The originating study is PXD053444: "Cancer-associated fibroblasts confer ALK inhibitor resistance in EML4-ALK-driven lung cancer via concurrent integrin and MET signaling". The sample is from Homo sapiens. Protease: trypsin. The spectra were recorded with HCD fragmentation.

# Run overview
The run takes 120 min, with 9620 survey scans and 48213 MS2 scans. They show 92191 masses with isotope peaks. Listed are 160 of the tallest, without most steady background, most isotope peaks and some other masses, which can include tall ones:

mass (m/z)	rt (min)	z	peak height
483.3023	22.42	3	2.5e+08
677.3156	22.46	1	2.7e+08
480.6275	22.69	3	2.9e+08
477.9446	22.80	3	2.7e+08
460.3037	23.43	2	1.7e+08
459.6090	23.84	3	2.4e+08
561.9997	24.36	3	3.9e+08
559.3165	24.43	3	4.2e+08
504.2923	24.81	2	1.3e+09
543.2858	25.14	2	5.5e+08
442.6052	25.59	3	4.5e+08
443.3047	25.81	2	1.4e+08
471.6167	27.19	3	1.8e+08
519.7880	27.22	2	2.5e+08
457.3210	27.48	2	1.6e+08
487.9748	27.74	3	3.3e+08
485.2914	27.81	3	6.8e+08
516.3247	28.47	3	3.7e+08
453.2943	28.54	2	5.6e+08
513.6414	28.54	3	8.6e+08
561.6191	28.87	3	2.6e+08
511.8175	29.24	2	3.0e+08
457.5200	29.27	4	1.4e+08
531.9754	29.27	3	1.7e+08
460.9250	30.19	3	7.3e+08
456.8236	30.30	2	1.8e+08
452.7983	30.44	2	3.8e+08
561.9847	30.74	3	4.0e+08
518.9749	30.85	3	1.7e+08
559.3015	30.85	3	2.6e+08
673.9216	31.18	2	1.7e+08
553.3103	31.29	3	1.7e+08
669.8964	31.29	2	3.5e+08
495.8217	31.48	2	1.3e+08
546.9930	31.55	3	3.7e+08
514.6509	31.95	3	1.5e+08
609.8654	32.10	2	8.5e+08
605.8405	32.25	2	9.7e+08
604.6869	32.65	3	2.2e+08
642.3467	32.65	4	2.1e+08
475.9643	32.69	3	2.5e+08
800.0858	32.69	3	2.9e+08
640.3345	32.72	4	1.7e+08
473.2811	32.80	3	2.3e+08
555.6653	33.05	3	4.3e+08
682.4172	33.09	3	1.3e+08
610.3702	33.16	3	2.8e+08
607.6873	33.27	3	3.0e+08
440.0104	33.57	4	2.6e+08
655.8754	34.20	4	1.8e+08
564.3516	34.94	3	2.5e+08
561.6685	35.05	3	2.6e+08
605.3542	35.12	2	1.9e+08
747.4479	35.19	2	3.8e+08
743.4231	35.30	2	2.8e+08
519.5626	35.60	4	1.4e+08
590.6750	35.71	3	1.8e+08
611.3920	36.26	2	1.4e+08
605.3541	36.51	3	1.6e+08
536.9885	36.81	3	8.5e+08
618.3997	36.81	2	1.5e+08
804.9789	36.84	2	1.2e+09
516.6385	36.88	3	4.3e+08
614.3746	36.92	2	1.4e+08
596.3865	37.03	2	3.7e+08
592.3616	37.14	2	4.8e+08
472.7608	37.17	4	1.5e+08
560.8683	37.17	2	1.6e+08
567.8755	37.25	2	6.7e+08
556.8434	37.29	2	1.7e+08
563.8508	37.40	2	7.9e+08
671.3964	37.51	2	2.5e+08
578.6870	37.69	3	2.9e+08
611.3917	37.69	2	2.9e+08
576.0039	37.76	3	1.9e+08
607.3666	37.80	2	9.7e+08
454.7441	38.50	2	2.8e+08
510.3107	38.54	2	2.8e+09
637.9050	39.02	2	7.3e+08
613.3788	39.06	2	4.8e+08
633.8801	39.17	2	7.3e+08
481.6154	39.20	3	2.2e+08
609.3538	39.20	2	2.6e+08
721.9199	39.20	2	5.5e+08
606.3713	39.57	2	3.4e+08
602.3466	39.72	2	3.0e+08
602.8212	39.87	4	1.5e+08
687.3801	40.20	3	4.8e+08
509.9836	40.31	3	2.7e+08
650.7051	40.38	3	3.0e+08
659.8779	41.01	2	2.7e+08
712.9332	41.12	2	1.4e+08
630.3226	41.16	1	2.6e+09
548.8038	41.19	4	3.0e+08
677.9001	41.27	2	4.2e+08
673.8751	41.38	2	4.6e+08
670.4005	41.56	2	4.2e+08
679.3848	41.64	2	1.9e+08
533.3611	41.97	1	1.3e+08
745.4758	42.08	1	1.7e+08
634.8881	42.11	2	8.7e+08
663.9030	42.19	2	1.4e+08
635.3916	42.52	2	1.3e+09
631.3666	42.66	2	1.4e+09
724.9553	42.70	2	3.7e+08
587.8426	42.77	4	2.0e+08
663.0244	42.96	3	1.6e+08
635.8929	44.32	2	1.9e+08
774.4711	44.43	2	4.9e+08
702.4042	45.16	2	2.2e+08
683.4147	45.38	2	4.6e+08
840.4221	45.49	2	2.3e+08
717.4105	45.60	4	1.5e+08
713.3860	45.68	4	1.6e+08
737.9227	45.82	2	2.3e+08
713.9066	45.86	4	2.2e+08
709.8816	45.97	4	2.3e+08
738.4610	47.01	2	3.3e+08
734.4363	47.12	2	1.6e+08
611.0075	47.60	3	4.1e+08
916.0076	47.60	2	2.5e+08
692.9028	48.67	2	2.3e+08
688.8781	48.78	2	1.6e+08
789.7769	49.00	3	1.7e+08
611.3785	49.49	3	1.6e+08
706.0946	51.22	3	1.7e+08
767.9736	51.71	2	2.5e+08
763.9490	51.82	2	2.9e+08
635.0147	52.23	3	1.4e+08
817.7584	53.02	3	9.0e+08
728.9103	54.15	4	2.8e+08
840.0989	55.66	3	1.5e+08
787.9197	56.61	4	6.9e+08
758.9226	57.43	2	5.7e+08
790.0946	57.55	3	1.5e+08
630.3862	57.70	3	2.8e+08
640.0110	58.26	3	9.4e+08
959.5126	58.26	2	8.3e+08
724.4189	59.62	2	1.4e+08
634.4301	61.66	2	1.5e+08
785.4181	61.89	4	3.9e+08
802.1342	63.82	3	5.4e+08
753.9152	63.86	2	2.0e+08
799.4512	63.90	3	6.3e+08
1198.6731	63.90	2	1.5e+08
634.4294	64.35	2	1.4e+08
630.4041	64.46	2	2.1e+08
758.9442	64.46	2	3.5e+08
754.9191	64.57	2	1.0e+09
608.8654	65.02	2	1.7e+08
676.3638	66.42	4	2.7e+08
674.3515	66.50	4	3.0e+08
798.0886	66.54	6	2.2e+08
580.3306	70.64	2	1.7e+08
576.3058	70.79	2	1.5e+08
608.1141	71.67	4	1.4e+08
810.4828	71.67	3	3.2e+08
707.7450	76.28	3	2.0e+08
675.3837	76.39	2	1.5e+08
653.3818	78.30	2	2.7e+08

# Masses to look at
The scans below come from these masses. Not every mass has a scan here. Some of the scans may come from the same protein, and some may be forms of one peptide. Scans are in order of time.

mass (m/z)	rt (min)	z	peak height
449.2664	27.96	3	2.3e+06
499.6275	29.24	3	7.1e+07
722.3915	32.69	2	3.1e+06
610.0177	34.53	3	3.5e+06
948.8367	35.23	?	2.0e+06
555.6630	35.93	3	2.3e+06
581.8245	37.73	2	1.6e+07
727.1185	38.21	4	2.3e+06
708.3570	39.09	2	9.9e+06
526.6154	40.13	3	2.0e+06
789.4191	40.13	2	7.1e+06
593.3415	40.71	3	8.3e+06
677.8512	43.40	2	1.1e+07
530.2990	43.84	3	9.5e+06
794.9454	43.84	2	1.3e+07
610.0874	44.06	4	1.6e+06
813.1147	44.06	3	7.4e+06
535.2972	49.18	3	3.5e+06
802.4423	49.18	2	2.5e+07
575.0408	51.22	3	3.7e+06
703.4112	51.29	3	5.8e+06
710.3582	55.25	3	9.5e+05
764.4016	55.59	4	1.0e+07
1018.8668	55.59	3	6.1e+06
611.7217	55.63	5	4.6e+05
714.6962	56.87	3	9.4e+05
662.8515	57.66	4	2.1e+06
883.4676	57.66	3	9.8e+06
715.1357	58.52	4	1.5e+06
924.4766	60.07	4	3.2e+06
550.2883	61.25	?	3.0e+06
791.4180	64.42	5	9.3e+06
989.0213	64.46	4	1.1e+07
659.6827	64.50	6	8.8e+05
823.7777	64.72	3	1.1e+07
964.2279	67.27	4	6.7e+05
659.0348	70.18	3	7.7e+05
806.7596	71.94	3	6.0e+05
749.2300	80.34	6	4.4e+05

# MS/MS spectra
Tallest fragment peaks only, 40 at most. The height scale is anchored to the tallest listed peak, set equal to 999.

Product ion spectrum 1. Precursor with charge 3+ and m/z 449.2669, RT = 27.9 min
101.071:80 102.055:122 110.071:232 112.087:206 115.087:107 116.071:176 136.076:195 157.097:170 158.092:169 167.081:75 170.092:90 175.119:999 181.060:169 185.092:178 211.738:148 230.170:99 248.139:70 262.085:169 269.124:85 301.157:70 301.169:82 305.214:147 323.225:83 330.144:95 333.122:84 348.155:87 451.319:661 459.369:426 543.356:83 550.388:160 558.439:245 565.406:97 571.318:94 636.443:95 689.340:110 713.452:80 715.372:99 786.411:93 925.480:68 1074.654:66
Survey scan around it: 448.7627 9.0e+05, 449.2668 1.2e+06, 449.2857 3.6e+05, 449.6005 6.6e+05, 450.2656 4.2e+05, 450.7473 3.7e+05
Marked peaks:
- y1, 175.12
- y5, 571.32
- y7, 715.37
- y8, 786.41
- y1-NH3, 158.09
- y9-NH3, 925.48
- b2-NH3, 543.36
- imm(E), 102.06
- imm(R-NH3), 112.09
- whole tag, 305.21
Possible sequences:
#1 (tmtpro)-VRASGPGLER (highly likely)

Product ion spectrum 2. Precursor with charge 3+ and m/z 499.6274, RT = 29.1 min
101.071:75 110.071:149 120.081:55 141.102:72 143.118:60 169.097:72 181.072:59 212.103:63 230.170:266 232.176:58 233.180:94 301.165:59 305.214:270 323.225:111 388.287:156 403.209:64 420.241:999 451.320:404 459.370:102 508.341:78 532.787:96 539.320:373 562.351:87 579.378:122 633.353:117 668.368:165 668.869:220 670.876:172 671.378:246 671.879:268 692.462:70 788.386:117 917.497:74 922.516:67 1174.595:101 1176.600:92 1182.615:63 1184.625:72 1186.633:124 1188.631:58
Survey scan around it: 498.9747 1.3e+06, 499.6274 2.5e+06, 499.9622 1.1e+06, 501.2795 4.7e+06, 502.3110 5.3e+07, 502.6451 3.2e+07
Marked peaks:
- y1, 451.32
- y2, 579.38
- y3, 692.46
- y6++, 539.32
- b1, 420.24
- b4++, 403.21
- y2-NH3, 562.35
- b4-NH3, 788.39
- imm(Q), 101.07
- whole tag, 305.21
Possible sequences:
#1 (tmtpro)-DNRDLQK(tmtpro) (almost certain)

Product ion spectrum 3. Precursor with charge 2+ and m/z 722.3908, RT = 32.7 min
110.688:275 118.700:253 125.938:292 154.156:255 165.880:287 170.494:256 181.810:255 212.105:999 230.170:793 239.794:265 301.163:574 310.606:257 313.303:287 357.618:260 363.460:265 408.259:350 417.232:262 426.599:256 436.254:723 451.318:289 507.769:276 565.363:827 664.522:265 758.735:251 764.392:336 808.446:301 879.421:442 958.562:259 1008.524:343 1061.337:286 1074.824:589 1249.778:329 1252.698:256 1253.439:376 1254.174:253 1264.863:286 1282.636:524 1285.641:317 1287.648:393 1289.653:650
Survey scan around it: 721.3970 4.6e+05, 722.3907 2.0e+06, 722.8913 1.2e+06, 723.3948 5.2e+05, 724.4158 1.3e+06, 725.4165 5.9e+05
Marked peaks:
- y1, 451.32
- y2, 565.36
- y4, 808.45
- y6, 1008.52
- b1, 436.25
- b4, 764.39
- b5, 879.42
- a1, 408.26
Possible sequences:
#1 (tmtpro)-MAEQDNK(tmtpro) (highly likely)

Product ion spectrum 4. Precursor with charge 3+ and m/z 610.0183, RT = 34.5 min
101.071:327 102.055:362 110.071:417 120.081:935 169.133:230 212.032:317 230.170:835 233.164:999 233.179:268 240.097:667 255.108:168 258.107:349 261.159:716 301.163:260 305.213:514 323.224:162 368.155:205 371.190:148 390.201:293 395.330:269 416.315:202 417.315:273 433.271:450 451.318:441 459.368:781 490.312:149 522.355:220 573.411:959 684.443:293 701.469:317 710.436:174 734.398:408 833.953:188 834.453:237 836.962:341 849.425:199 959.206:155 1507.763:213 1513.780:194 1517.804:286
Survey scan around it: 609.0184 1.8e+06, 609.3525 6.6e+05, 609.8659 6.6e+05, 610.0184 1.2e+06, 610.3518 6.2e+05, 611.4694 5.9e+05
Marked peaks:
- y1, 451.32
- y2, 522.36
- y4, 710.44
- y6++, 490.31
- b1, 433.27
- b4, 734.40
- b5, 849.43
- imm(Q), 101.07
- imm(E), 102.06
- whole tag, 305.21
Possible sequences:
#1 (tmtpro)-QATEDRLTSAK(tmtpro) (highly likely)

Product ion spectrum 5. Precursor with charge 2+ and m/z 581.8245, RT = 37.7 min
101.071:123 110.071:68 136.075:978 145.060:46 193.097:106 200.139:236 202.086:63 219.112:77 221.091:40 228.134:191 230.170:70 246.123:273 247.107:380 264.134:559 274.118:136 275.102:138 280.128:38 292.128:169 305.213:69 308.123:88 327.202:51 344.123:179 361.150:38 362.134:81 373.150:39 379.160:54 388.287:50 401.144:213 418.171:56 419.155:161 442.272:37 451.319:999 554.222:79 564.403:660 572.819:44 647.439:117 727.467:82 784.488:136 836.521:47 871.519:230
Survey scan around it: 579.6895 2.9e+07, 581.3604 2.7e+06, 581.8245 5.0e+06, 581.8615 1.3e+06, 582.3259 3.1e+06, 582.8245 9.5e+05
Marked peaks:
- y1, 451.32
- y2, 564.40
- y3, 727.47
- y4, 784.49
- y5, 871.52
- b2, 292.13
- b3, 379.16
- b2-H2O, 274.12
- b2-NH3, 275.10
- b3-H2O, 361.15
- b3-NH3, 362.13
- b4-H2O, 418.17
- b4-NH3, 419.16
- a1, 101.07
- a2, 264.13
- prec-H2O++, 572.82
- SG internal, 145.06
- GY-CO internal, 193.10
- GY internal, 221.09
- YSG internal, 308.12
- imm(Y), 136.08
- whole tag, 305.21
Possible sequences:
#1 QYSGYLK(tmtpro) (almost certain)

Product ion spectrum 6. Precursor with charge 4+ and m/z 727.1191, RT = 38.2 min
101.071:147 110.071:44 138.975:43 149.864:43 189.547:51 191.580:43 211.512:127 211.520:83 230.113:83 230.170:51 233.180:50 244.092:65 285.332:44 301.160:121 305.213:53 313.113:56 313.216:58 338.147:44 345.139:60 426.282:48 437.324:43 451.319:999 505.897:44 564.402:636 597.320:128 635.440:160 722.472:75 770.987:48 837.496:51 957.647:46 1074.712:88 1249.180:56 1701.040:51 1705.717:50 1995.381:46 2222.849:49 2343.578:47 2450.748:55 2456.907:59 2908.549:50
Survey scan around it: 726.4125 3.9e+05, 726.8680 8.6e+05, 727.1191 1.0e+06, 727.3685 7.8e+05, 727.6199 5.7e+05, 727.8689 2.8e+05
Marked peaks:
- y1, 451.32
- y2, 564.40
- y3, 635.44
- y4, 722.47
- y5, 837.50
- b2, 597.32
- TQ internal, 230.11
- QD internal, 244.09
- TQD internal, 345.14
- imm(Q), 101.07
- imm(H), 110.07
- whole tag, 305.21
Possible sequences:
#1 (tmtpro)-YEPRSHMM(ox)DVQGSTQDSAIK(tmtpro) isolated at M+1 (about even)
#2 (tmtpro)-YEPRSHM(ox)MDVQGSTQDSAIK(tmtpro) isolated at M+1 (about even)
#3 (tmtpro)-YEP(ox)RSHMMDVQGSTQDSAIK(tmtpro) isolated at M+1 (less likely)
The doubt is over which residue is modified.

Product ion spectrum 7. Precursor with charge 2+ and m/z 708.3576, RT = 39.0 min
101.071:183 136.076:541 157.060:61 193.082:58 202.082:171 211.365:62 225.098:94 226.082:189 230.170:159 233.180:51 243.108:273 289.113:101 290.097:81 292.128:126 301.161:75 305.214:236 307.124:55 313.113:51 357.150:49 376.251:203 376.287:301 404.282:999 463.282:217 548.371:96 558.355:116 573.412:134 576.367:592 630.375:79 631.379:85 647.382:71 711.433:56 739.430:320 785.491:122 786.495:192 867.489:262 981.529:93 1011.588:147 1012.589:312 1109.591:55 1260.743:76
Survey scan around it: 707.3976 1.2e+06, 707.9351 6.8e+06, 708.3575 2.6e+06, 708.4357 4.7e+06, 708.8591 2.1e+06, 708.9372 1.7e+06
Marked peaks:
- y2, 193.08
- y3, 307.12
- b1, 376.25
- b2, 463.28
- b3, 576.37
- b4, 739.43
- b5, 867.49
- b6, 981.53
- b7, 1109.59
- y3-H2O, 289.11
- y3-NH3, 290.10
- b3-H2O, 558.36
- a3, 548.37
- a4, 711.43
- NQN internal, 357.15
- imm(Q), 101.07
- imm(Y), 136.08
- whole tag, 305.21
Possible sequences:
#1 (tmtpro)-ASIYQNQNSS (almost certain)

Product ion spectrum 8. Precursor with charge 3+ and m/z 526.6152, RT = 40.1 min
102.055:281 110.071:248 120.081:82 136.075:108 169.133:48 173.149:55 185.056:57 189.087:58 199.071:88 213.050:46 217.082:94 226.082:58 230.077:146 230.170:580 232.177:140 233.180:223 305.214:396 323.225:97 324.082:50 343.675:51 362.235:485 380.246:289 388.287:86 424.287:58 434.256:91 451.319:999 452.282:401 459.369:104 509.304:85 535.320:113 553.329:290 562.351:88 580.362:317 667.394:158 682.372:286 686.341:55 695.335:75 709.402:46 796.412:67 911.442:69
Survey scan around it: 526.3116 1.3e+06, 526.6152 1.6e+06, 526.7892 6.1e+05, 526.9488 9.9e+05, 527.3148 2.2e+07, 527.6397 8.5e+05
Marked peaks:
- y1, 451.32
- y2, 580.36
- y3, 667.39
- b1, 452.28
- b2, 553.33
- b3, 682.37
- b4, 796.41
- b5, 911.44
- y2-H2O, 562.35
- b2-H2O, 535.32
- a1, 424.29
- SE-CO internal, 189.09
- SE-H2O internal, 199.07
- SE internal, 217.08
- ND internal, 230.08
- imm(E), 102.06
- imm(F), 120.08
- whole tag, 305.21
Possible sequences:
#1 (tmtpro)-FTENDSEK(tmtpro) (almost certain)

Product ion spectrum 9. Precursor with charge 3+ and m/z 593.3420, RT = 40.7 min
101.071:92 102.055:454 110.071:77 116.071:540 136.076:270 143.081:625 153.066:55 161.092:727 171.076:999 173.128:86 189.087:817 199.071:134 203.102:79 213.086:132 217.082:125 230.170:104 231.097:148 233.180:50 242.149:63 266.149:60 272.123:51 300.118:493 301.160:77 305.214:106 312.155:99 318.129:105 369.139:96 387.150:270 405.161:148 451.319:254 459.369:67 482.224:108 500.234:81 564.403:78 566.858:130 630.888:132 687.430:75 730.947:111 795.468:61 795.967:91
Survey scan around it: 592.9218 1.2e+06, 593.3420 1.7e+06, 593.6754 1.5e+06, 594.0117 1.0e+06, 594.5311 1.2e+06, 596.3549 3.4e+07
Marked peaks:
- y1, 451.32
- y2, 564.40
- y7++, 566.86
- y8++, 630.89
- y9++, 687.43
- y10++, 730.95
- y11++, 795.47
- b2, 189.09
- b3, 318.13
- b4, 405.16
- b2-H2O, 171.08
- b3-H2O, 300.12
- b4-H2O, 387.15
- b5-H2O, 500.23
- a2, 161.09
- ES-H2O internal, 199.07
- TE-CO internal, 203.10
- TE-H2O internal, 213.09
- ES internal, 217.08
- TE internal, 231.10
- LQ internal, 242.15
- imm(Q), 101.07
- imm(E), 102.06
- whole tag, 305.21
- y11++ 13C, 795.97
Possible sequences:
#1 STESLQANVQRLK(tmtpro) (almost certain)

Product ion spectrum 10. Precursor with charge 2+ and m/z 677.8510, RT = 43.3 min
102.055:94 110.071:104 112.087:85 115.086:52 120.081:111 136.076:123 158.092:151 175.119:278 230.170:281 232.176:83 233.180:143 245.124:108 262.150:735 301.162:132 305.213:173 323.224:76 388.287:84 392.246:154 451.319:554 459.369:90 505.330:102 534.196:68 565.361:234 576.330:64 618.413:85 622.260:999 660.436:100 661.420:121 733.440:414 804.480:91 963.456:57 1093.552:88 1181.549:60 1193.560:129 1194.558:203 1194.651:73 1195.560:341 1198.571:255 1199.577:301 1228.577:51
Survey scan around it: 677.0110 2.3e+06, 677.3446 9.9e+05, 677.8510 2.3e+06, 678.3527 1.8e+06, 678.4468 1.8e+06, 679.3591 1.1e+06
Marked peaks:
- y1, 175.12
- y2, 262.15
- y5, 622.26
- y8, 963.46
- b1, 392.25
- b2, 505.33
- b3, 618.41
- b4, 733.44
- b5, 804.48
- b7, 1093.55
- y1-NH3, 158.09
- y2-NH3, 245.12
- y4-NH3, 534.20
- imm(E), 102.06
- imm(R-NH3), 112.09
- whole tag, 305.21
Possible sequences:
#1 (tmtpro)-SLLDAC(cam)ESR (almost certain)

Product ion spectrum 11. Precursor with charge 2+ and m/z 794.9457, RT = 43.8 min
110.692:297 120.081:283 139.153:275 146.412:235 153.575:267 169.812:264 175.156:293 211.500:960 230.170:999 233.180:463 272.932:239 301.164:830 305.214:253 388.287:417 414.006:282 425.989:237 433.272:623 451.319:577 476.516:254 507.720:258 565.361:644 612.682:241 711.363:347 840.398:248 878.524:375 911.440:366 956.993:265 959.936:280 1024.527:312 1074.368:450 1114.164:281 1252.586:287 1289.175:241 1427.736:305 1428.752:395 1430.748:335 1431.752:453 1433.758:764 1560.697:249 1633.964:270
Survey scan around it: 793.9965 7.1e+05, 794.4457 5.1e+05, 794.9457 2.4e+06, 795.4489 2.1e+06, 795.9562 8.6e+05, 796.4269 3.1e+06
Marked peaks:
- y1, 451.32
- y2, 565.36
- y5, 878.52
- b1, 433.27
- b3, 711.36
- b4, 840.40
- b5, 911.44
- b6, 1024.53
- whole tag, 305.21
Possible sequences:
#1 (tmtpro)-QYDEALNK(tmtpro) (almost certain)

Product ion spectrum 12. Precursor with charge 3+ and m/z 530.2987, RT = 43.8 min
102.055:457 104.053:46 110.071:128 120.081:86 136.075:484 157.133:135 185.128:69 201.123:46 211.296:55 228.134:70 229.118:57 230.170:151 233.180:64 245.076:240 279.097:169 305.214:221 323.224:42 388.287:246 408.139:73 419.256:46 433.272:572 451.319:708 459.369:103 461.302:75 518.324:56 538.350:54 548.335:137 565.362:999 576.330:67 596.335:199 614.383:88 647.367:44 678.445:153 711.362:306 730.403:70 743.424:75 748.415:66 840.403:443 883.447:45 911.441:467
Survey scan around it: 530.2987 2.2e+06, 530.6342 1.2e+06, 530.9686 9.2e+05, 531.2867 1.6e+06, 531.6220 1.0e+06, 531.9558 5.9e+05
Same neutral mass as scan 11, in a different charge state and at about the same time. Shared peaks include that scan's b1, b3, b4, b5, y1 and y2.
Marked peaks:
- y1, 451.32
- y2, 565.36
- y3, 678.45
- b1, 433.27
- b2, 596.34
- b3, 711.36
- b4, 840.40
- b5, 911.44
- y2-NH3, 548.34
- a5, 883.45
- AL-CO internal, 157.13
- AL internal, 185.13
- LN internal, 228.13
- DE internal, 245.08
- YD internal, 279.10
- YDE internal, 408.14
- imm(E), 102.06
- imm(Y), 136.08
- whole tag, 305.21
Possible sequences:
#1 (tmtpro)-QYDEALNK(tmtpro) (almost certain)

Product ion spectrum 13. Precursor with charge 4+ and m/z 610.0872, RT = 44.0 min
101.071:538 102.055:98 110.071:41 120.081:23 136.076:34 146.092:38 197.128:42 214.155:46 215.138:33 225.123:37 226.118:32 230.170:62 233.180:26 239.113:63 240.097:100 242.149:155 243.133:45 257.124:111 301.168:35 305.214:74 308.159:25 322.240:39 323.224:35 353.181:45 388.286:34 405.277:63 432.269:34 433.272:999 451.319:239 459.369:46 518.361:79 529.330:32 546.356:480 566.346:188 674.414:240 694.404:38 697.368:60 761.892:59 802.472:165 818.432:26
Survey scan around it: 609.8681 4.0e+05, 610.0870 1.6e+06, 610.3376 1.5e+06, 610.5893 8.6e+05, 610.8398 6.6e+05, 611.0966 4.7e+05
Marked peaks:
- y1, 451.32
- y2, 566.35
- y3, 694.40
- y9++, 697.37
- y10++, 761.89
- y11++, 818.43
- b1, 433.27
- b2, 546.36
- b3, 674.41
- b4, 802.47
- b2-NH3, 529.33
- a1, 405.28
- a2, 518.36
- IQ-CO internal, 214.16
- LE-CO internal, 215.14
- LE-H2O internal, 225.12
- IQ internal, 242.15
- LE internal, 243.13
- QQ internal, 257.12
- imm(Q), 101.07
- imm(E), 102.06
- whole tag, 305.21
Possible sequences:
#1 (tmtpro)-QIQQLESNNRDLQDK(tmtpro) (almost certain)

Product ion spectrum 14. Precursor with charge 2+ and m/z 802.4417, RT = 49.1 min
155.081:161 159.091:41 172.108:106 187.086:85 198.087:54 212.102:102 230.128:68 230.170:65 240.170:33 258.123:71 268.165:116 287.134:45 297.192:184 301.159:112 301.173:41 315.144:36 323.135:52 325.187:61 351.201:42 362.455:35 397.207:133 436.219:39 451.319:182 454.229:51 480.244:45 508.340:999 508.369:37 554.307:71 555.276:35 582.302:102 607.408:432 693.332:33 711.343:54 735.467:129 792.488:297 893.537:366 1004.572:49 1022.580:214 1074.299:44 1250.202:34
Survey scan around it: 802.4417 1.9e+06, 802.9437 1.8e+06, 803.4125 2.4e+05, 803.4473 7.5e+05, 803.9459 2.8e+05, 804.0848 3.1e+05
Marked peaks:
- y1, 451.32
- y2, 508.34
- y3, 607.41
- y4, 735.47
- y5, 792.49
- y6, 893.54
- y7, 1022.58
- b2, 258.12
- b3, 315.14
- b6, 582.30
- b7, 711.34
- y7-H2O, 1004.57
- b7-H2O, 693.33
- a2, 230.13
- a6, 554.31
- GP internal, 155.08
- GPG internal, 212.10
- PGL internal, 268.17
- TGQ internal, 287.13
- GPGL internal, 325.19
- PGLE internal, 397.21
- PGLETG internal, 555.28
- imm(W), 159.09
Possible sequences:
#1 AWGPGLETGQVGK(tmtpro) (almost certain)

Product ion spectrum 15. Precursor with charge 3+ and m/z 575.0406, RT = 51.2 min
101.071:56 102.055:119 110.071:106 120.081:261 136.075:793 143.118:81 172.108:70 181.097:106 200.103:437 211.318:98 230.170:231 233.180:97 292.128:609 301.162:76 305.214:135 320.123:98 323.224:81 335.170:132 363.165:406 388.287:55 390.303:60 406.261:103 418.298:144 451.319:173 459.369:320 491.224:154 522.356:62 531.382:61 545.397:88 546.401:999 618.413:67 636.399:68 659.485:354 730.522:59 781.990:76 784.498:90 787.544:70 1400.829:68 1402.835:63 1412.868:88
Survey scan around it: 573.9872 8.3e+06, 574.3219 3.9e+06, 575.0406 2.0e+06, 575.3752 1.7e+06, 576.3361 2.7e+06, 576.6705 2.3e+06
Marked peaks:
- y1, 451.32
- y2, 522.36
- y3, 636.40
- b1, 418.30
- b2, 531.38
- b3, 618.41
- a1, 390.30
- whole tag, 305.21
Possible sequences:
#1 (tmtpro)-LLSITVRNAK(tmtpro) (highly likely)

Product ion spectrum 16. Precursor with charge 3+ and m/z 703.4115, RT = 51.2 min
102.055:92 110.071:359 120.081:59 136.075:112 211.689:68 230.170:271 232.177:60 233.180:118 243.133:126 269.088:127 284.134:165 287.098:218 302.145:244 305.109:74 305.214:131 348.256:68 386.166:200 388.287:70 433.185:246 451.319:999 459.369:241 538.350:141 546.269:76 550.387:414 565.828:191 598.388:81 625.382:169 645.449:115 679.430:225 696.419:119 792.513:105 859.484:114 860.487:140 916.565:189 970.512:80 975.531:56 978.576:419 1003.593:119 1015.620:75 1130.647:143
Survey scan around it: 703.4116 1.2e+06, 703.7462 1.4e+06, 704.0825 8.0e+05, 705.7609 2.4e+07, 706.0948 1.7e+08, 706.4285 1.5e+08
Marked peaks:
- y1, 451.32
- y2, 550.39
- y3, 679.43
- y4, 792.51
- y6, 978.58
- b7, 1015.62
- b8, 1130.65
- b8++, 565.83
- imm(E), 102.06
- whole tag, 305.21
Possible sequences:
#1 (tmtpro)-VRALEAAN(deam)GELEVK(tmtpro) (highly likely)

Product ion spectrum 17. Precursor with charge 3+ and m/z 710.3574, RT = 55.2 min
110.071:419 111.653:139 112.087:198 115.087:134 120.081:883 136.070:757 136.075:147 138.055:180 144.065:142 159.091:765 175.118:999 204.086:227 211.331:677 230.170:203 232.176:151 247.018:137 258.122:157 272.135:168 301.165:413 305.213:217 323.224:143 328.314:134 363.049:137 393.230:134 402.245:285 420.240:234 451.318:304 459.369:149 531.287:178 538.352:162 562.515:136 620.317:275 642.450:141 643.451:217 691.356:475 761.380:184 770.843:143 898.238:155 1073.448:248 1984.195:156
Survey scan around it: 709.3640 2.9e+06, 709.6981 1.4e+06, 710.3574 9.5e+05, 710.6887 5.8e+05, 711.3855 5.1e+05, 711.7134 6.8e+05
Marked peaks:
- y1, 175.12
- y3, 402.25
- y4, 531.29
- y6, 761.38
- b1, 420.24
- b3, 620.32
- b4, 691.36
- y2-NH3, 272.14
- AW internal, 258.12
- imm(R-NH3), 112.09
- imm(F), 120.08
- imm(W), 159.09
- whole tag, 305.21
Possible sequences:
#1 (tmtpro)-DAEAWFTSRTEELNR (almost certain)

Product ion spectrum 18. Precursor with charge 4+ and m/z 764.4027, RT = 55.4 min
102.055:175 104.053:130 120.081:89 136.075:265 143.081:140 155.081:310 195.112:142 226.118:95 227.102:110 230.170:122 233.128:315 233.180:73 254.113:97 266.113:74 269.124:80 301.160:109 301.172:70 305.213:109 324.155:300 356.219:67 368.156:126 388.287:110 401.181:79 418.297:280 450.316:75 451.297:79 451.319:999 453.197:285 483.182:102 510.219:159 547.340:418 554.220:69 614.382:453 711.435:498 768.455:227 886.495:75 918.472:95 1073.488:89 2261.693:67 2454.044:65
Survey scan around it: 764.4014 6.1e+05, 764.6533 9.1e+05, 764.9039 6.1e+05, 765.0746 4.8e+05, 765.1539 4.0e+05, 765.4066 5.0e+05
Marked peaks:
- y1, 451.32
- y2, 614.38
- y3, 711.44
- y3++, 356.22
- y4, 768.46
- b1, 418.30
- b2, 547.34
- b7, 886.50
- PG internal, 155.08
- PP internal, 195.11
- EP internal, 227.10
- PGGG internal, 269.12
- PPE internal, 324.16
- PPEE internal, 453.20
- PPEEG internal, 510.22
- imm(E), 102.06
- imm(M), 104.05
- imm(Y), 136.08
- whole tag, 305.21
Possible sequences:
#1 (tmtpro)-LEPGGGAEAQAVRYMPPEEGPYK(tmtpro) (highly likely)

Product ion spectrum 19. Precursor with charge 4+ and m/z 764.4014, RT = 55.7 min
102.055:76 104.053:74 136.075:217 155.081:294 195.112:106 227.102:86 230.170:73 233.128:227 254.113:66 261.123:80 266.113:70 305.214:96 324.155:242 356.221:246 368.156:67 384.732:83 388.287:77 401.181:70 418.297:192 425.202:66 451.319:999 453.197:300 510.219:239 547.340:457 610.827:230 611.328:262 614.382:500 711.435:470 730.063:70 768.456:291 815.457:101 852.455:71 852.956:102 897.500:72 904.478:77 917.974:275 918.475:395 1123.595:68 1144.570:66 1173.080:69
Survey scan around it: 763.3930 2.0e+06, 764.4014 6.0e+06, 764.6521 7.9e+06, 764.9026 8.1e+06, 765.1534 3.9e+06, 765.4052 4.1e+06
Same precursor as scan 18 and at about the same time. The peaks in common include scan 18's b1, b2, y1, y2, y3, y3++ and y4.
Marked peaks:
- y1, 451.32
- y2, 614.38
- y3, 711.44
- y3++, 356.22
- y4, 768.46
- y4++, 384.73
- y5, 897.50
- y7, 1123.60
- y8++, 610.83
- b1, 418.30
- b2, 547.34
- b6, 815.46
- b14++, 852.46
- b15++, 917.97
- PG internal, 155.08
- PP internal, 195.11
- EP internal, 227.10
- PY-CO internal, 233.13
- PY internal, 261.12
- PPE internal, 324.16
- PPEE internal, 453.20
- PPEEG internal, 510.22
- imm(E), 102.06
- imm(M), 104.05
- imm(Y), 136.08
- whole tag, 305.21
- y8++ 13C, 611.33
- b14++ 13C, 852.96
- b15++ 13C, 918.48
Possible sequences:
#1 (tmtpro)-LEPGGGAEAQAVRYMPPEEGPYK(tmtpro) (almost certain)

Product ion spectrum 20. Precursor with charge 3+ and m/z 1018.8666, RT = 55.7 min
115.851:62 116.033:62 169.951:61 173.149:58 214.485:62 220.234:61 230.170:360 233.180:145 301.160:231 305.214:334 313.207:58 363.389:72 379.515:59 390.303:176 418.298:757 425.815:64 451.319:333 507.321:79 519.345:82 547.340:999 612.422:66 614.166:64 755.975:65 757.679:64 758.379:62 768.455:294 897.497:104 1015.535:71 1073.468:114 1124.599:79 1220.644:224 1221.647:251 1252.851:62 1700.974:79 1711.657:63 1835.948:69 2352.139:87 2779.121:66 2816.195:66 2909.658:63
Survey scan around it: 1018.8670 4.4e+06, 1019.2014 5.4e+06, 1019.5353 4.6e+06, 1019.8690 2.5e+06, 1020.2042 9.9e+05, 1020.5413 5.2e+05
The same neutral mass as scan 19, at another charge and at about the same time. The peaks in common include that scan's b1, b2, y1, y4 and y5.
Marked peaks:
- y1, 451.32
- y4, 768.46
- y5, 897.50
- y8, 1220.64
- b1, 418.30
- b2, 547.34
- b8, 1015.54
- a1, 390.30
- a2, 519.35
- whole tag, 305.21
- y8 13C, 1221.65
Possible sequences:
#1 (tmtpro)-LEPGGGAEAQAVRYMPPEEGPYK(tmtpro) (highly likely)

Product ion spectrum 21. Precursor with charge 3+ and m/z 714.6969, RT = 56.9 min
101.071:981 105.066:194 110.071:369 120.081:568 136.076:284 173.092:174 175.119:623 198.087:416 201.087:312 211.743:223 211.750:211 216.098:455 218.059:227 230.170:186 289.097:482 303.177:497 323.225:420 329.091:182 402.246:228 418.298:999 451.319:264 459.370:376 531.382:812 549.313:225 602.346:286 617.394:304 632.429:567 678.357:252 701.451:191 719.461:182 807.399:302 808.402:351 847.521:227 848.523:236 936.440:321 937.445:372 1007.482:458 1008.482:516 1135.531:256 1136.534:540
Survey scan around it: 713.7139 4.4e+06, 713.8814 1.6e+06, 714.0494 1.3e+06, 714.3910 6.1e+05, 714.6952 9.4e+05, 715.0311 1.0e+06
Marked peaks:
- y1, 175.12
- y2, 303.18
- y3, 402.25
- y4, 549.31
- y5, 678.36
- y6, 807.40
- y7, 936.44
- y8, 1007.48
- y10, 1135.53
- b1, 418.30
- b2, 531.38
- b3, 632.43
- b4, 719.46
- b5, 847.52
- b4-H2O, 701.45
- AE-CO internal, 173.09
- SQ-H2O internal, 198.09
- AE internal, 201.09
- SQ internal, 216.10
- C(cam)G internal, 218.06
- QC(cam) internal, 289.10
- imm(Q), 101.07
- imm(F), 120.08
- b5 13C, 848.52
- y7 13C, 937.45
- y8 13C, 1008.48
Possible sequences:
#1 (tmtpro)-LLTSQC(cam)GAAEEEFVQR (almost certain)

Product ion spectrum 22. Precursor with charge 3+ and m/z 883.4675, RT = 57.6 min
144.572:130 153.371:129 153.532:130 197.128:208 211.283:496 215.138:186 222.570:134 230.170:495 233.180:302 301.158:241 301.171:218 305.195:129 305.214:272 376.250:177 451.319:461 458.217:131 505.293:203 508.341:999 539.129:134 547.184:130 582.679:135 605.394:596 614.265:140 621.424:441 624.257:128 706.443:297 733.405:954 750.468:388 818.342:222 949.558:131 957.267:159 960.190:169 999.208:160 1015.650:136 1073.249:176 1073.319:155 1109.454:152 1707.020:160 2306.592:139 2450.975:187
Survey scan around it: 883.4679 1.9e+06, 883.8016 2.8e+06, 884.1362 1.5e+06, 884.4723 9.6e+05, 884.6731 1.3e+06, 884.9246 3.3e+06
Marked peaks:
- y1, 451.32
- y2, 508.34
- y3, 621.42
- y4, 750.47
- b1, 376.25
- b2, 505.29
- b4, 733.41
- whole tag, 305.21
Possible sequences:
#1 (tmtpro)-AEIDARNDSFTTC(cam)IELGK(tmtpro) (highly likely)

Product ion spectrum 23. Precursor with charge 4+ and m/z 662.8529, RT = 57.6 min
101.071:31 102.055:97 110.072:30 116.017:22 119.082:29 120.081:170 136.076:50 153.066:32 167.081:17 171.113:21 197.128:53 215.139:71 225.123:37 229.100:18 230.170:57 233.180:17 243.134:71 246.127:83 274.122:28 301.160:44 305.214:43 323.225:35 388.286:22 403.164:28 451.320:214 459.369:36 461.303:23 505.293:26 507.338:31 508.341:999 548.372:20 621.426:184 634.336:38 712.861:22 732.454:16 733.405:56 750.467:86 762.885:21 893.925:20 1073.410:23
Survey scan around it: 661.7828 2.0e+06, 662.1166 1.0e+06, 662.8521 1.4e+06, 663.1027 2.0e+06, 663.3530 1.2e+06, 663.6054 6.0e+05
The same neutral mass as scan 22, in a different charge state and at about the same time. Recurring here: scan 22's b2, b4, y1, y2, y3 and y4.
Marked peaks:
- y1, 451.32
- y2, 508.34
- y3, 621.43
- y4, 750.47
- b2, 505.29
- b4, 733.41
- b11++, 762.89
- y4-H2O, 732.45
- LG internal, 171.11
- EI-CO internal, 215.14
- EI-H2O internal, 225.12
- EI internal, 243.13
- C(cam)I-CO internal, 246.13
- C(cam)I internal, 274.12
- C(cam)IE internal, 403.16
- imm(E), 102.06
- imm(F), 120.08
- whole tag, 305.21
Possible sequences:
#1 (tmtpro)-AEIDARNDSFTTC(cam)IELGK(tmtpro) (highly likely)

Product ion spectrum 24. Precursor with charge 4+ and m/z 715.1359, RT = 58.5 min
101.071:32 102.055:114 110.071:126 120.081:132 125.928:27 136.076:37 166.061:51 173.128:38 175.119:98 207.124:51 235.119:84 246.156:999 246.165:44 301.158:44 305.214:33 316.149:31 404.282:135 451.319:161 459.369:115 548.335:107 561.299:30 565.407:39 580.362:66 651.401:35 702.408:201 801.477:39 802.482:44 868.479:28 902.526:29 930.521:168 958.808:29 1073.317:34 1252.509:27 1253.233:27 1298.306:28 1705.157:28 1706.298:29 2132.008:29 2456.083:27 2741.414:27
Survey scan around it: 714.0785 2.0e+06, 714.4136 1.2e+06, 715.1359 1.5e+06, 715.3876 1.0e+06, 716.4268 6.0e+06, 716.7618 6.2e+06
Marked peaks:
- y1, 175.12
- y2, 246.16
- y5, 561.30
- b1, 404.28
- b3, 548.34
- b5, 702.41
- b6, 801.48
- b7, 930.52
- a7, 902.53
- PH-CO internal, 207.12
- PH internal, 235.12
- TVD internal, 316.15
- imm(E), 102.06
- imm(H), 110.07
- imm(F), 120.08
- whole tag, 305.21
- b6 13C, 802.48
Possible sequences:
#1 (tmtpro)-VSGPGVEPHGVLREVTTEFTVDAR isolated at M+1 (highly likely)

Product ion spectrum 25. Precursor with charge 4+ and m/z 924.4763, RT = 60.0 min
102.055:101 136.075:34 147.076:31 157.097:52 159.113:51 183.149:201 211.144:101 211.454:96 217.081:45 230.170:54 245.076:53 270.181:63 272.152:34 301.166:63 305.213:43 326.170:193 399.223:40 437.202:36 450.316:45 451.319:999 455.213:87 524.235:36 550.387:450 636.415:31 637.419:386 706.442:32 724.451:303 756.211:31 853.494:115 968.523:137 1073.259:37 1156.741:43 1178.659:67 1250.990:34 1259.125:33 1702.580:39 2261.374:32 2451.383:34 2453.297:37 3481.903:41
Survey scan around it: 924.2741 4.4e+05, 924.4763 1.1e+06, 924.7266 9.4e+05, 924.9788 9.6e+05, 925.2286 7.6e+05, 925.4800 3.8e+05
Marked peaks:
- y1, 451.32
- y2, 550.39
- y3, 637.42
- y4, 724.45
- y5, 853.49
- y6, 968.52
- y8, 1178.66
- b7, 1156.74
- b18++, 1259.13
- y4-H2O, 706.44
- PL-CO internal, 183.15
- PL internal, 211.14
- ES internal, 217.08
- DE internal, 245.08
- PLD internal, 326.17
- EPLD internal, 455.21
- imm(E), 102.06
- whole tag, 305.21
Possible sequences:
#1 (tmtpro)-RLLQIIDRDGEEEEEEEEPLDESSVK(tmtpro) (highly likely)

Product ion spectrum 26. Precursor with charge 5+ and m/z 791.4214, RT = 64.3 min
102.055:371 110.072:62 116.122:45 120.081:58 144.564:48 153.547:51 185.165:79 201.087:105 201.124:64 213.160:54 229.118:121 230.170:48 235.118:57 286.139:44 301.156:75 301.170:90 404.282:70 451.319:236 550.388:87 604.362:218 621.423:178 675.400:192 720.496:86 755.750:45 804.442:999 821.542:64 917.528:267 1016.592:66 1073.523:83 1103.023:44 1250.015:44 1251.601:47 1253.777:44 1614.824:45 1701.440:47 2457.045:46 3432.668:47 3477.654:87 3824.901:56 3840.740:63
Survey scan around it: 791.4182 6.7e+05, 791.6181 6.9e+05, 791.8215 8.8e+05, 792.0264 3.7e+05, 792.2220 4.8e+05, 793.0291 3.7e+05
Marked peaks:
- y1, 451.32
- y2, 550.39
- y3, 621.42
- y4, 720.50
- y5, 821.54
- b1, 404.28
- b3, 604.36
- b4, 675.40
- b5, 804.44
- b6, 917.53
- b7, 1016.59
- IV-CO internal, 185.17
- EA internal, 201.09
- TV internal, 201.12
- IV internal, 213.16
- VE internal, 229.12
- PH internal, 235.12
- VEG internal, 286.14
- imm(E), 102.06
- imm(H), 110.07
- imm(F), 120.08
Possible sequences:
#1 (tmtpro)-VEAAEIVEGEDSAYSVRFVPQEMGPHTVAVK(tmtpro) (highly likely)

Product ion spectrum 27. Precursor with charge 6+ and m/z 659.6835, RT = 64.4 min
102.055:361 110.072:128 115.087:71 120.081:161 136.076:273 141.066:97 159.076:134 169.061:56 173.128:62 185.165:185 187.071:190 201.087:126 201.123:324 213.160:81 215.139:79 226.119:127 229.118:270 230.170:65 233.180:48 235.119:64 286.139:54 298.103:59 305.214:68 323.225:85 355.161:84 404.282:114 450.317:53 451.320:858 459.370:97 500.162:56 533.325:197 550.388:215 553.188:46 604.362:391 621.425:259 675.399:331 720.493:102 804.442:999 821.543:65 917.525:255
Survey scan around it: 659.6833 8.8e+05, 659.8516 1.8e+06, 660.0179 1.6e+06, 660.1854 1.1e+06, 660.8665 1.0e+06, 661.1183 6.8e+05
Same neutral mass as scan 26, at another charge and at about the same time. Shared peaks include that scan's b4, b5, b6, y1, y2, y3, y4 and y5.
Marked peaks:
- y1, 451.32
- y2, 550.39
- y3, 621.43
- y4, 720.49
- y5, 821.54
- b1, 404.28
- b2, 533.33
- b3, 604.36
- b4, 675.40
- b5, 804.44
- b6, 917.53
- SA-H2O internal, 141.07
- SA internal, 159.08
- EG-H2O internal, 169.06
- TV-CO internal, 173.13
- IV-CO internal, 185.17
- EG internal, 187.07
- EA internal, 201.09
- TV internal, 201.12
- IV internal, 213.16
- PQ internal, 226.12
- VE internal, 229.12
- PH internal, 235.12
- VEG internal, 286.14
- PQE internal, 355.16
- imm(E), 102.06
- imm(H), 110.07
- imm(F), 120.08
- imm(Y), 136.08
- whole tag, 305.21
Possible sequences:
#1 (tmtpro)-VEAAEIVEGEDSAYSVRFVPQEMGPHTVAVK(tmtpro) (highly likely)

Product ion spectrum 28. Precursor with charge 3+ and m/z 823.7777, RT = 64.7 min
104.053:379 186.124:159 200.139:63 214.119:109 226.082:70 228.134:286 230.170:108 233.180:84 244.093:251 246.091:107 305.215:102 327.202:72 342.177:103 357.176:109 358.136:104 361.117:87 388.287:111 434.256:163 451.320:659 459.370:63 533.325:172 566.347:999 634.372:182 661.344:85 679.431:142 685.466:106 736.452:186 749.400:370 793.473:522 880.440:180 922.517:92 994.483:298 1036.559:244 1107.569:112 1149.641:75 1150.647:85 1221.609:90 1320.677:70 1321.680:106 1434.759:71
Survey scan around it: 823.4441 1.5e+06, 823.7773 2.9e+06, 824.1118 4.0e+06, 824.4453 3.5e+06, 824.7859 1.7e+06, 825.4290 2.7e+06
Marked peaks:
- y1, 451.32
- y2, 566.35
- y3, 679.43
- y4, 736.45
- y5, 793.47
- y6, 922.52
- y7, 1036.56
- y8, 1149.64
- b1, 434.26
- b2, 533.33
- b3, 634.37
- b4, 749.40
- b5, 880.44
- b6, 994.48
- b7, 1107.57
- b8, 1221.61
- b9, 1320.68
- NV-CO internal, 186.12
- NL-CO internal, 200.14
- NV internal, 214.12
- NE-H2O internal, 226.08
- NL internal, 228.13
- NE internal, 244.09
- MN internal, 246.09
- LNV internal, 327.20
- NLN internal, 342.18
- INE internal, 357.18
- NEGG internal, 358.14
- DMN internal, 361.12
- imm(M), 104.05
- whole tag, 305.22
- y8 13C, 1150.65
- b9 13C, 1321.68
Possible sequences:
#1 (tmtpro)-EVTDMNLNVINEGGIDK(tmtpro) (almost certain)

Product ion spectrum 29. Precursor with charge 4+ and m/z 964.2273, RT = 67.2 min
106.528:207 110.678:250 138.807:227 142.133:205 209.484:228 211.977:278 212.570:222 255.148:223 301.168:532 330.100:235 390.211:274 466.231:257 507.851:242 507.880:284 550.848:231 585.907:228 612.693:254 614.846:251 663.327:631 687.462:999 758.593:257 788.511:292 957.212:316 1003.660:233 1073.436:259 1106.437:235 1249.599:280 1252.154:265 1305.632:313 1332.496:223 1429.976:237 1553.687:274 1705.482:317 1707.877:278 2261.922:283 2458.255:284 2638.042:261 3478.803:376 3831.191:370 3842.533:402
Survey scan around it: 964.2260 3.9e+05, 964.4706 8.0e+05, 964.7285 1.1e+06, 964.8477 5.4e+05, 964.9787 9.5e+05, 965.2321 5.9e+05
Marked peaks:
- y3, 390.21
- y12, 1305.63
- b4, 663.33
Possible sequences:
#1 (tmtpro)-GGEDLRQDQRVEQLFQVMN(deam)GILAQDSAC(cam)SQR (about even)

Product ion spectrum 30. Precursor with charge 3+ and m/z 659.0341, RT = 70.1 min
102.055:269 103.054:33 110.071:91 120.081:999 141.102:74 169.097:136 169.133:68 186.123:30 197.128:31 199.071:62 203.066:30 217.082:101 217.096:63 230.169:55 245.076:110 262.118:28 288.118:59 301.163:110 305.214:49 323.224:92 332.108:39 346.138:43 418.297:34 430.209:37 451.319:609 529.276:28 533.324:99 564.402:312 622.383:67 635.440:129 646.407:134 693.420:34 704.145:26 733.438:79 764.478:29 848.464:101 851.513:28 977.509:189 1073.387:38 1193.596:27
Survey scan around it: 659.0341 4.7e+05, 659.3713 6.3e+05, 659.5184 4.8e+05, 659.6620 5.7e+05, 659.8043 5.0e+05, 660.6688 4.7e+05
Marked peaks:
- y1, 451.32
- y2, 564.40
- y3, 635.44
- y4, 764.48
- y5, 851.51
- b1, 418.30
- b2, 533.32
- b3, 646.41
- b4, 733.44
- b5, 848.46
- b6, 977.51
- b8-H2O, 1193.60
- SE-H2O internal, 199.07
- SD internal, 203.07
- SE internal, 217.08
- DE internal, 245.08
- SEA internal, 288.12
- SDE internal, 332.11
- imm(E), 102.06
- imm(F), 120.08
- whole tag, 305.21
Possible sequences:
#1 (tmtpro)-LDISDEFSEAIK(tmtpro) (almost certain)

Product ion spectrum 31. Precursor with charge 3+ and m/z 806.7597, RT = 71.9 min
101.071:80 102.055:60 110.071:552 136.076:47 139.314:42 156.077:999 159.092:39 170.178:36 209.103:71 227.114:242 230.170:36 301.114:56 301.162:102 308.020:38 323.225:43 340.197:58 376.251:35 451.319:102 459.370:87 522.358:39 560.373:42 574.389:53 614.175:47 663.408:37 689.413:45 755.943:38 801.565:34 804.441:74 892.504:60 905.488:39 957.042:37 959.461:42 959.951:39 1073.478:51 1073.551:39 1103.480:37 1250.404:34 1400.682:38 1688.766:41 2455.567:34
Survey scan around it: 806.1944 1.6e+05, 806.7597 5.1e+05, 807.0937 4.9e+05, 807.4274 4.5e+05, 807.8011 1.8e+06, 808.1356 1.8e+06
Marked peaks:
- y1, 156.08
- y2, 227.11
- y3, 340.20
- y13, 1400.68
- b1, 376.25
- b3, 560.37
- b4, 689.41
- b5, 804.44
- b6, 905.49
- y2-H2O, 209.10
- imm(Q), 101.07
- imm(E), 102.06
- imm(H), 110.07
Possible sequences:
#1 (tmtpro)-AALEDTLAETEARFGAQLAH (highly likely)

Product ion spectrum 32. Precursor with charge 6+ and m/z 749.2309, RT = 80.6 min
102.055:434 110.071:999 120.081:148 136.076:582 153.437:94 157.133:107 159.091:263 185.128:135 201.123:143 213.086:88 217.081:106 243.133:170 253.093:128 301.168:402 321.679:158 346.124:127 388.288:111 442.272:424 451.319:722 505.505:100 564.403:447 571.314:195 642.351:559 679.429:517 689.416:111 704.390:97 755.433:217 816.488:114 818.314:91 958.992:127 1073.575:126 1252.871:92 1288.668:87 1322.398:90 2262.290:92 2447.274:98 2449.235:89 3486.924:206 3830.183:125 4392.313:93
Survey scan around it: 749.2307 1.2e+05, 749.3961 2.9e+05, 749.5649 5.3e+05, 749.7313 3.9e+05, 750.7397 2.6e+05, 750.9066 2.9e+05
Marked peaks:
- y1, 451.32
- y2, 564.40
- y3, 679.43
- y4, 816.49
- b1, 442.27
- b2, 571.31
- b3, 642.35
- b3++, 321.68
- b4, 755.43
- AI-CO internal, 157.13
- AI internal, 185.13
- TD internal, 217.08
- IE internal, 243.13
- HD internal, 253.09
- ETD internal, 346.12
- imm(E), 102.06
- imm(H), 110.07
- imm(Y), 136.08
Possible sequences:
#1 (tmtpro)-HEAIETDIAAYEERVQAVVAVARELEAENYHDIK(tmtpro) (about even)

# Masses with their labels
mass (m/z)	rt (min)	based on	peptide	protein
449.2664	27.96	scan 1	(tmtpro)-VRASGPGLER	FLNC
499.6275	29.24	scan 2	(tmtpro)-DNRDLQK(tmtpro)	SPTBN1
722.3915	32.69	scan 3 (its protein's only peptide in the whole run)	(tmtpro)-MAEQDNK(tmtpro)	SPECC1L (rests on one peptide)
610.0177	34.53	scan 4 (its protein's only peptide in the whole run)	(tmtpro)-QATEDRLTSAK(tmtpro)	EP300 (or a close relative) (rests on one peptide)
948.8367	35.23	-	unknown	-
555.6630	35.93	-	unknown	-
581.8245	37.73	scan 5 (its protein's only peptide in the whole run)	QYSGYLK(tmtpro)	CTSA (rests on one peptide)
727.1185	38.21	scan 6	(tmtpro)-YEPRSHMM(ox)DVQGSTQDSAIK(tmtpro) isolated at M+1 (site uncertain)	PDIA4
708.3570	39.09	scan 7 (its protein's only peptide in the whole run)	(tmtpro)-ASIYQNQNSS	DPF2 (rests on one peptide)
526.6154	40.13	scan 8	(tmtpro)-FTENDSEK(tmtpro)	CTNNBL1
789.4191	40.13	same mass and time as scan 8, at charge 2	(tmtpro)-FTENDSEK(tmtpro)	CTNNBL1
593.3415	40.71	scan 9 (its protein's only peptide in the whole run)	STESLQANVQRLK(tmtpro)	RPL13 (rests on one peptide)
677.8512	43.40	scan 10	(tmtpro)-SLLDAC(cam)ESR	SPTBN1
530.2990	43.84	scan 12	(tmtpro)-QYDEALNK(tmtpro)	PRKDC
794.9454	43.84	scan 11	(tmtpro)-QYDEALNK(tmtpro)	PRKDC
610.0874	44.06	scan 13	(tmtpro)-QIQQLESNNRDLQDK(tmtpro)	ROCK2
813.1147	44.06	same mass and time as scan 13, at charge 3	(tmtpro)-QIQQLESNNRDLQDK(tmtpro)	ROCK2
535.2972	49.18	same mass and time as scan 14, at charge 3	AWGPGLETGQVGK(tmtpro)	FLNC
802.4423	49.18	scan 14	AWGPGLETGQVGK(tmtpro)	FLNC
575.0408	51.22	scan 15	(tmtpro)-LLSITVRNAK(tmtpro)	PRKDC
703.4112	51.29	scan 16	(tmtpro)-VRALEAAN(deam)GELEVK(tmtpro)	KRT19 (or a close relative)
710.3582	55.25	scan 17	(tmtpro)-DAEAWFTSRTEELNR	KRT19 (or a close relative)
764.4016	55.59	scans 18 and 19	(tmtpro)-LEPGGGAEAQAVRYMPPEEGPYK(tmtpro)	FLNC
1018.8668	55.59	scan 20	(tmtpro)-LEPGGGAEAQAVRYMPPEEGPYK(tmtpro)	FLNC
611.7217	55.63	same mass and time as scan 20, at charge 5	(tmtpro)-LEPGGGAEAQAVRYMPPEEGPYK(tmtpro)	FLNC
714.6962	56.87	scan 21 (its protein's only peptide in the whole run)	(tmtpro)-LLTSQC(cam)GAAEEEFVQR	MRPS9 (rests on one peptide)
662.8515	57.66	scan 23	(tmtpro)-AEIDARNDSFTTC(cam)IELGK(tmtpro)	SPTBN1
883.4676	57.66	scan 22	(tmtpro)-AEIDARNDSFTTC(cam)IELGK(tmtpro)	SPTBN1
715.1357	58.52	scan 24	(tmtpro)-VSGPGVEPHGVLREVTTEFTVDAR isolated at M+1	FLNC
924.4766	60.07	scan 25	(tmtpro)-RLLQIIDRDGEEEEEEEEPLDESSVK(tmtpro)	CTNNBL1
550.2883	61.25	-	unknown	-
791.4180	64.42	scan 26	(tmtpro)-VEAAEIVEGEDSAYSVRFVPQEMGPHTVAVK(tmtpro)	FLNC
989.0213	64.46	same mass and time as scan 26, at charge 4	(tmtpro)-VEAAEIVEGEDSAYSVRFVPQEMGPHTVAVK(tmtpro)	FLNC
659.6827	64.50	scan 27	(tmtpro)-VEAAEIVEGEDSAYSVRFVPQEMGPHTVAVK(tmtpro)	FLNC
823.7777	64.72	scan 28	(tmtpro)-EVTDMNLNVINEGGIDK(tmtpro)	NIBAN2
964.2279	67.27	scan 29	(tmtpro)-GGEDLRQDQRVEQLFQVMN(deam)GILAQDSAC(cam)SQR (uncertain)	PRKDC, if the peptide is right
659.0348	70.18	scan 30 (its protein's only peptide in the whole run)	(tmtpro)-LDISDEFSEAIK(tmtpro)	EHD4 (rests on one peptide)
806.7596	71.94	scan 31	(tmtpro)-AALEDTLAETEARFGAQLAH	KRT19 (or a close relative)
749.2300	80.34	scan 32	(tmtpro)-HEAIETDIAAYEERVQAVVAVARELEAENYHDIK(tmtpro) (uncertain)	SPTBN1, if the peptide is right

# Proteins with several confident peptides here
- Scans 1, 14, 18, 19, 20, 24, 26 and 27: 5 peptides of Filamin-C (FLNC, Q14315). These scans cover residues 576-588, 1015-1037, 1158-1167, 1255-1278 and 2261-2291 of its 2725 residues.
- Scans 2, 10, 22 and 23: 3 peptides of Spectrin beta chain, non-erythrocytic 1 (SPTBN1, Q01082). These scans cover residues 1273-1279, 1895-1903 and 1958-1975 of its 2364 residues. Scan 32 may belong here too.
- Scans 8 and 25: 2 peptides of Beta-catenin-like protein 1 (CTNNBL1, Q8WYA6). These scans cover residues 58-83 and 430-437 of its 563 residues.
- Scans 11, 12 and 15: 2 peptides of DNA-dependent protein kinase catalytic subunit (PRKDC, P78527). These scans cover residues 669-678 and 2971-2978 of its 4128 residues. Scan 29 may belong here too.
- Scans 16, 17 and 31: 3 peptides of Keratin, type I cytoskeletal 19 (KRT19, P08727). These scans cover residues 98-111, 266-280 and 318-337 of its 400 residues.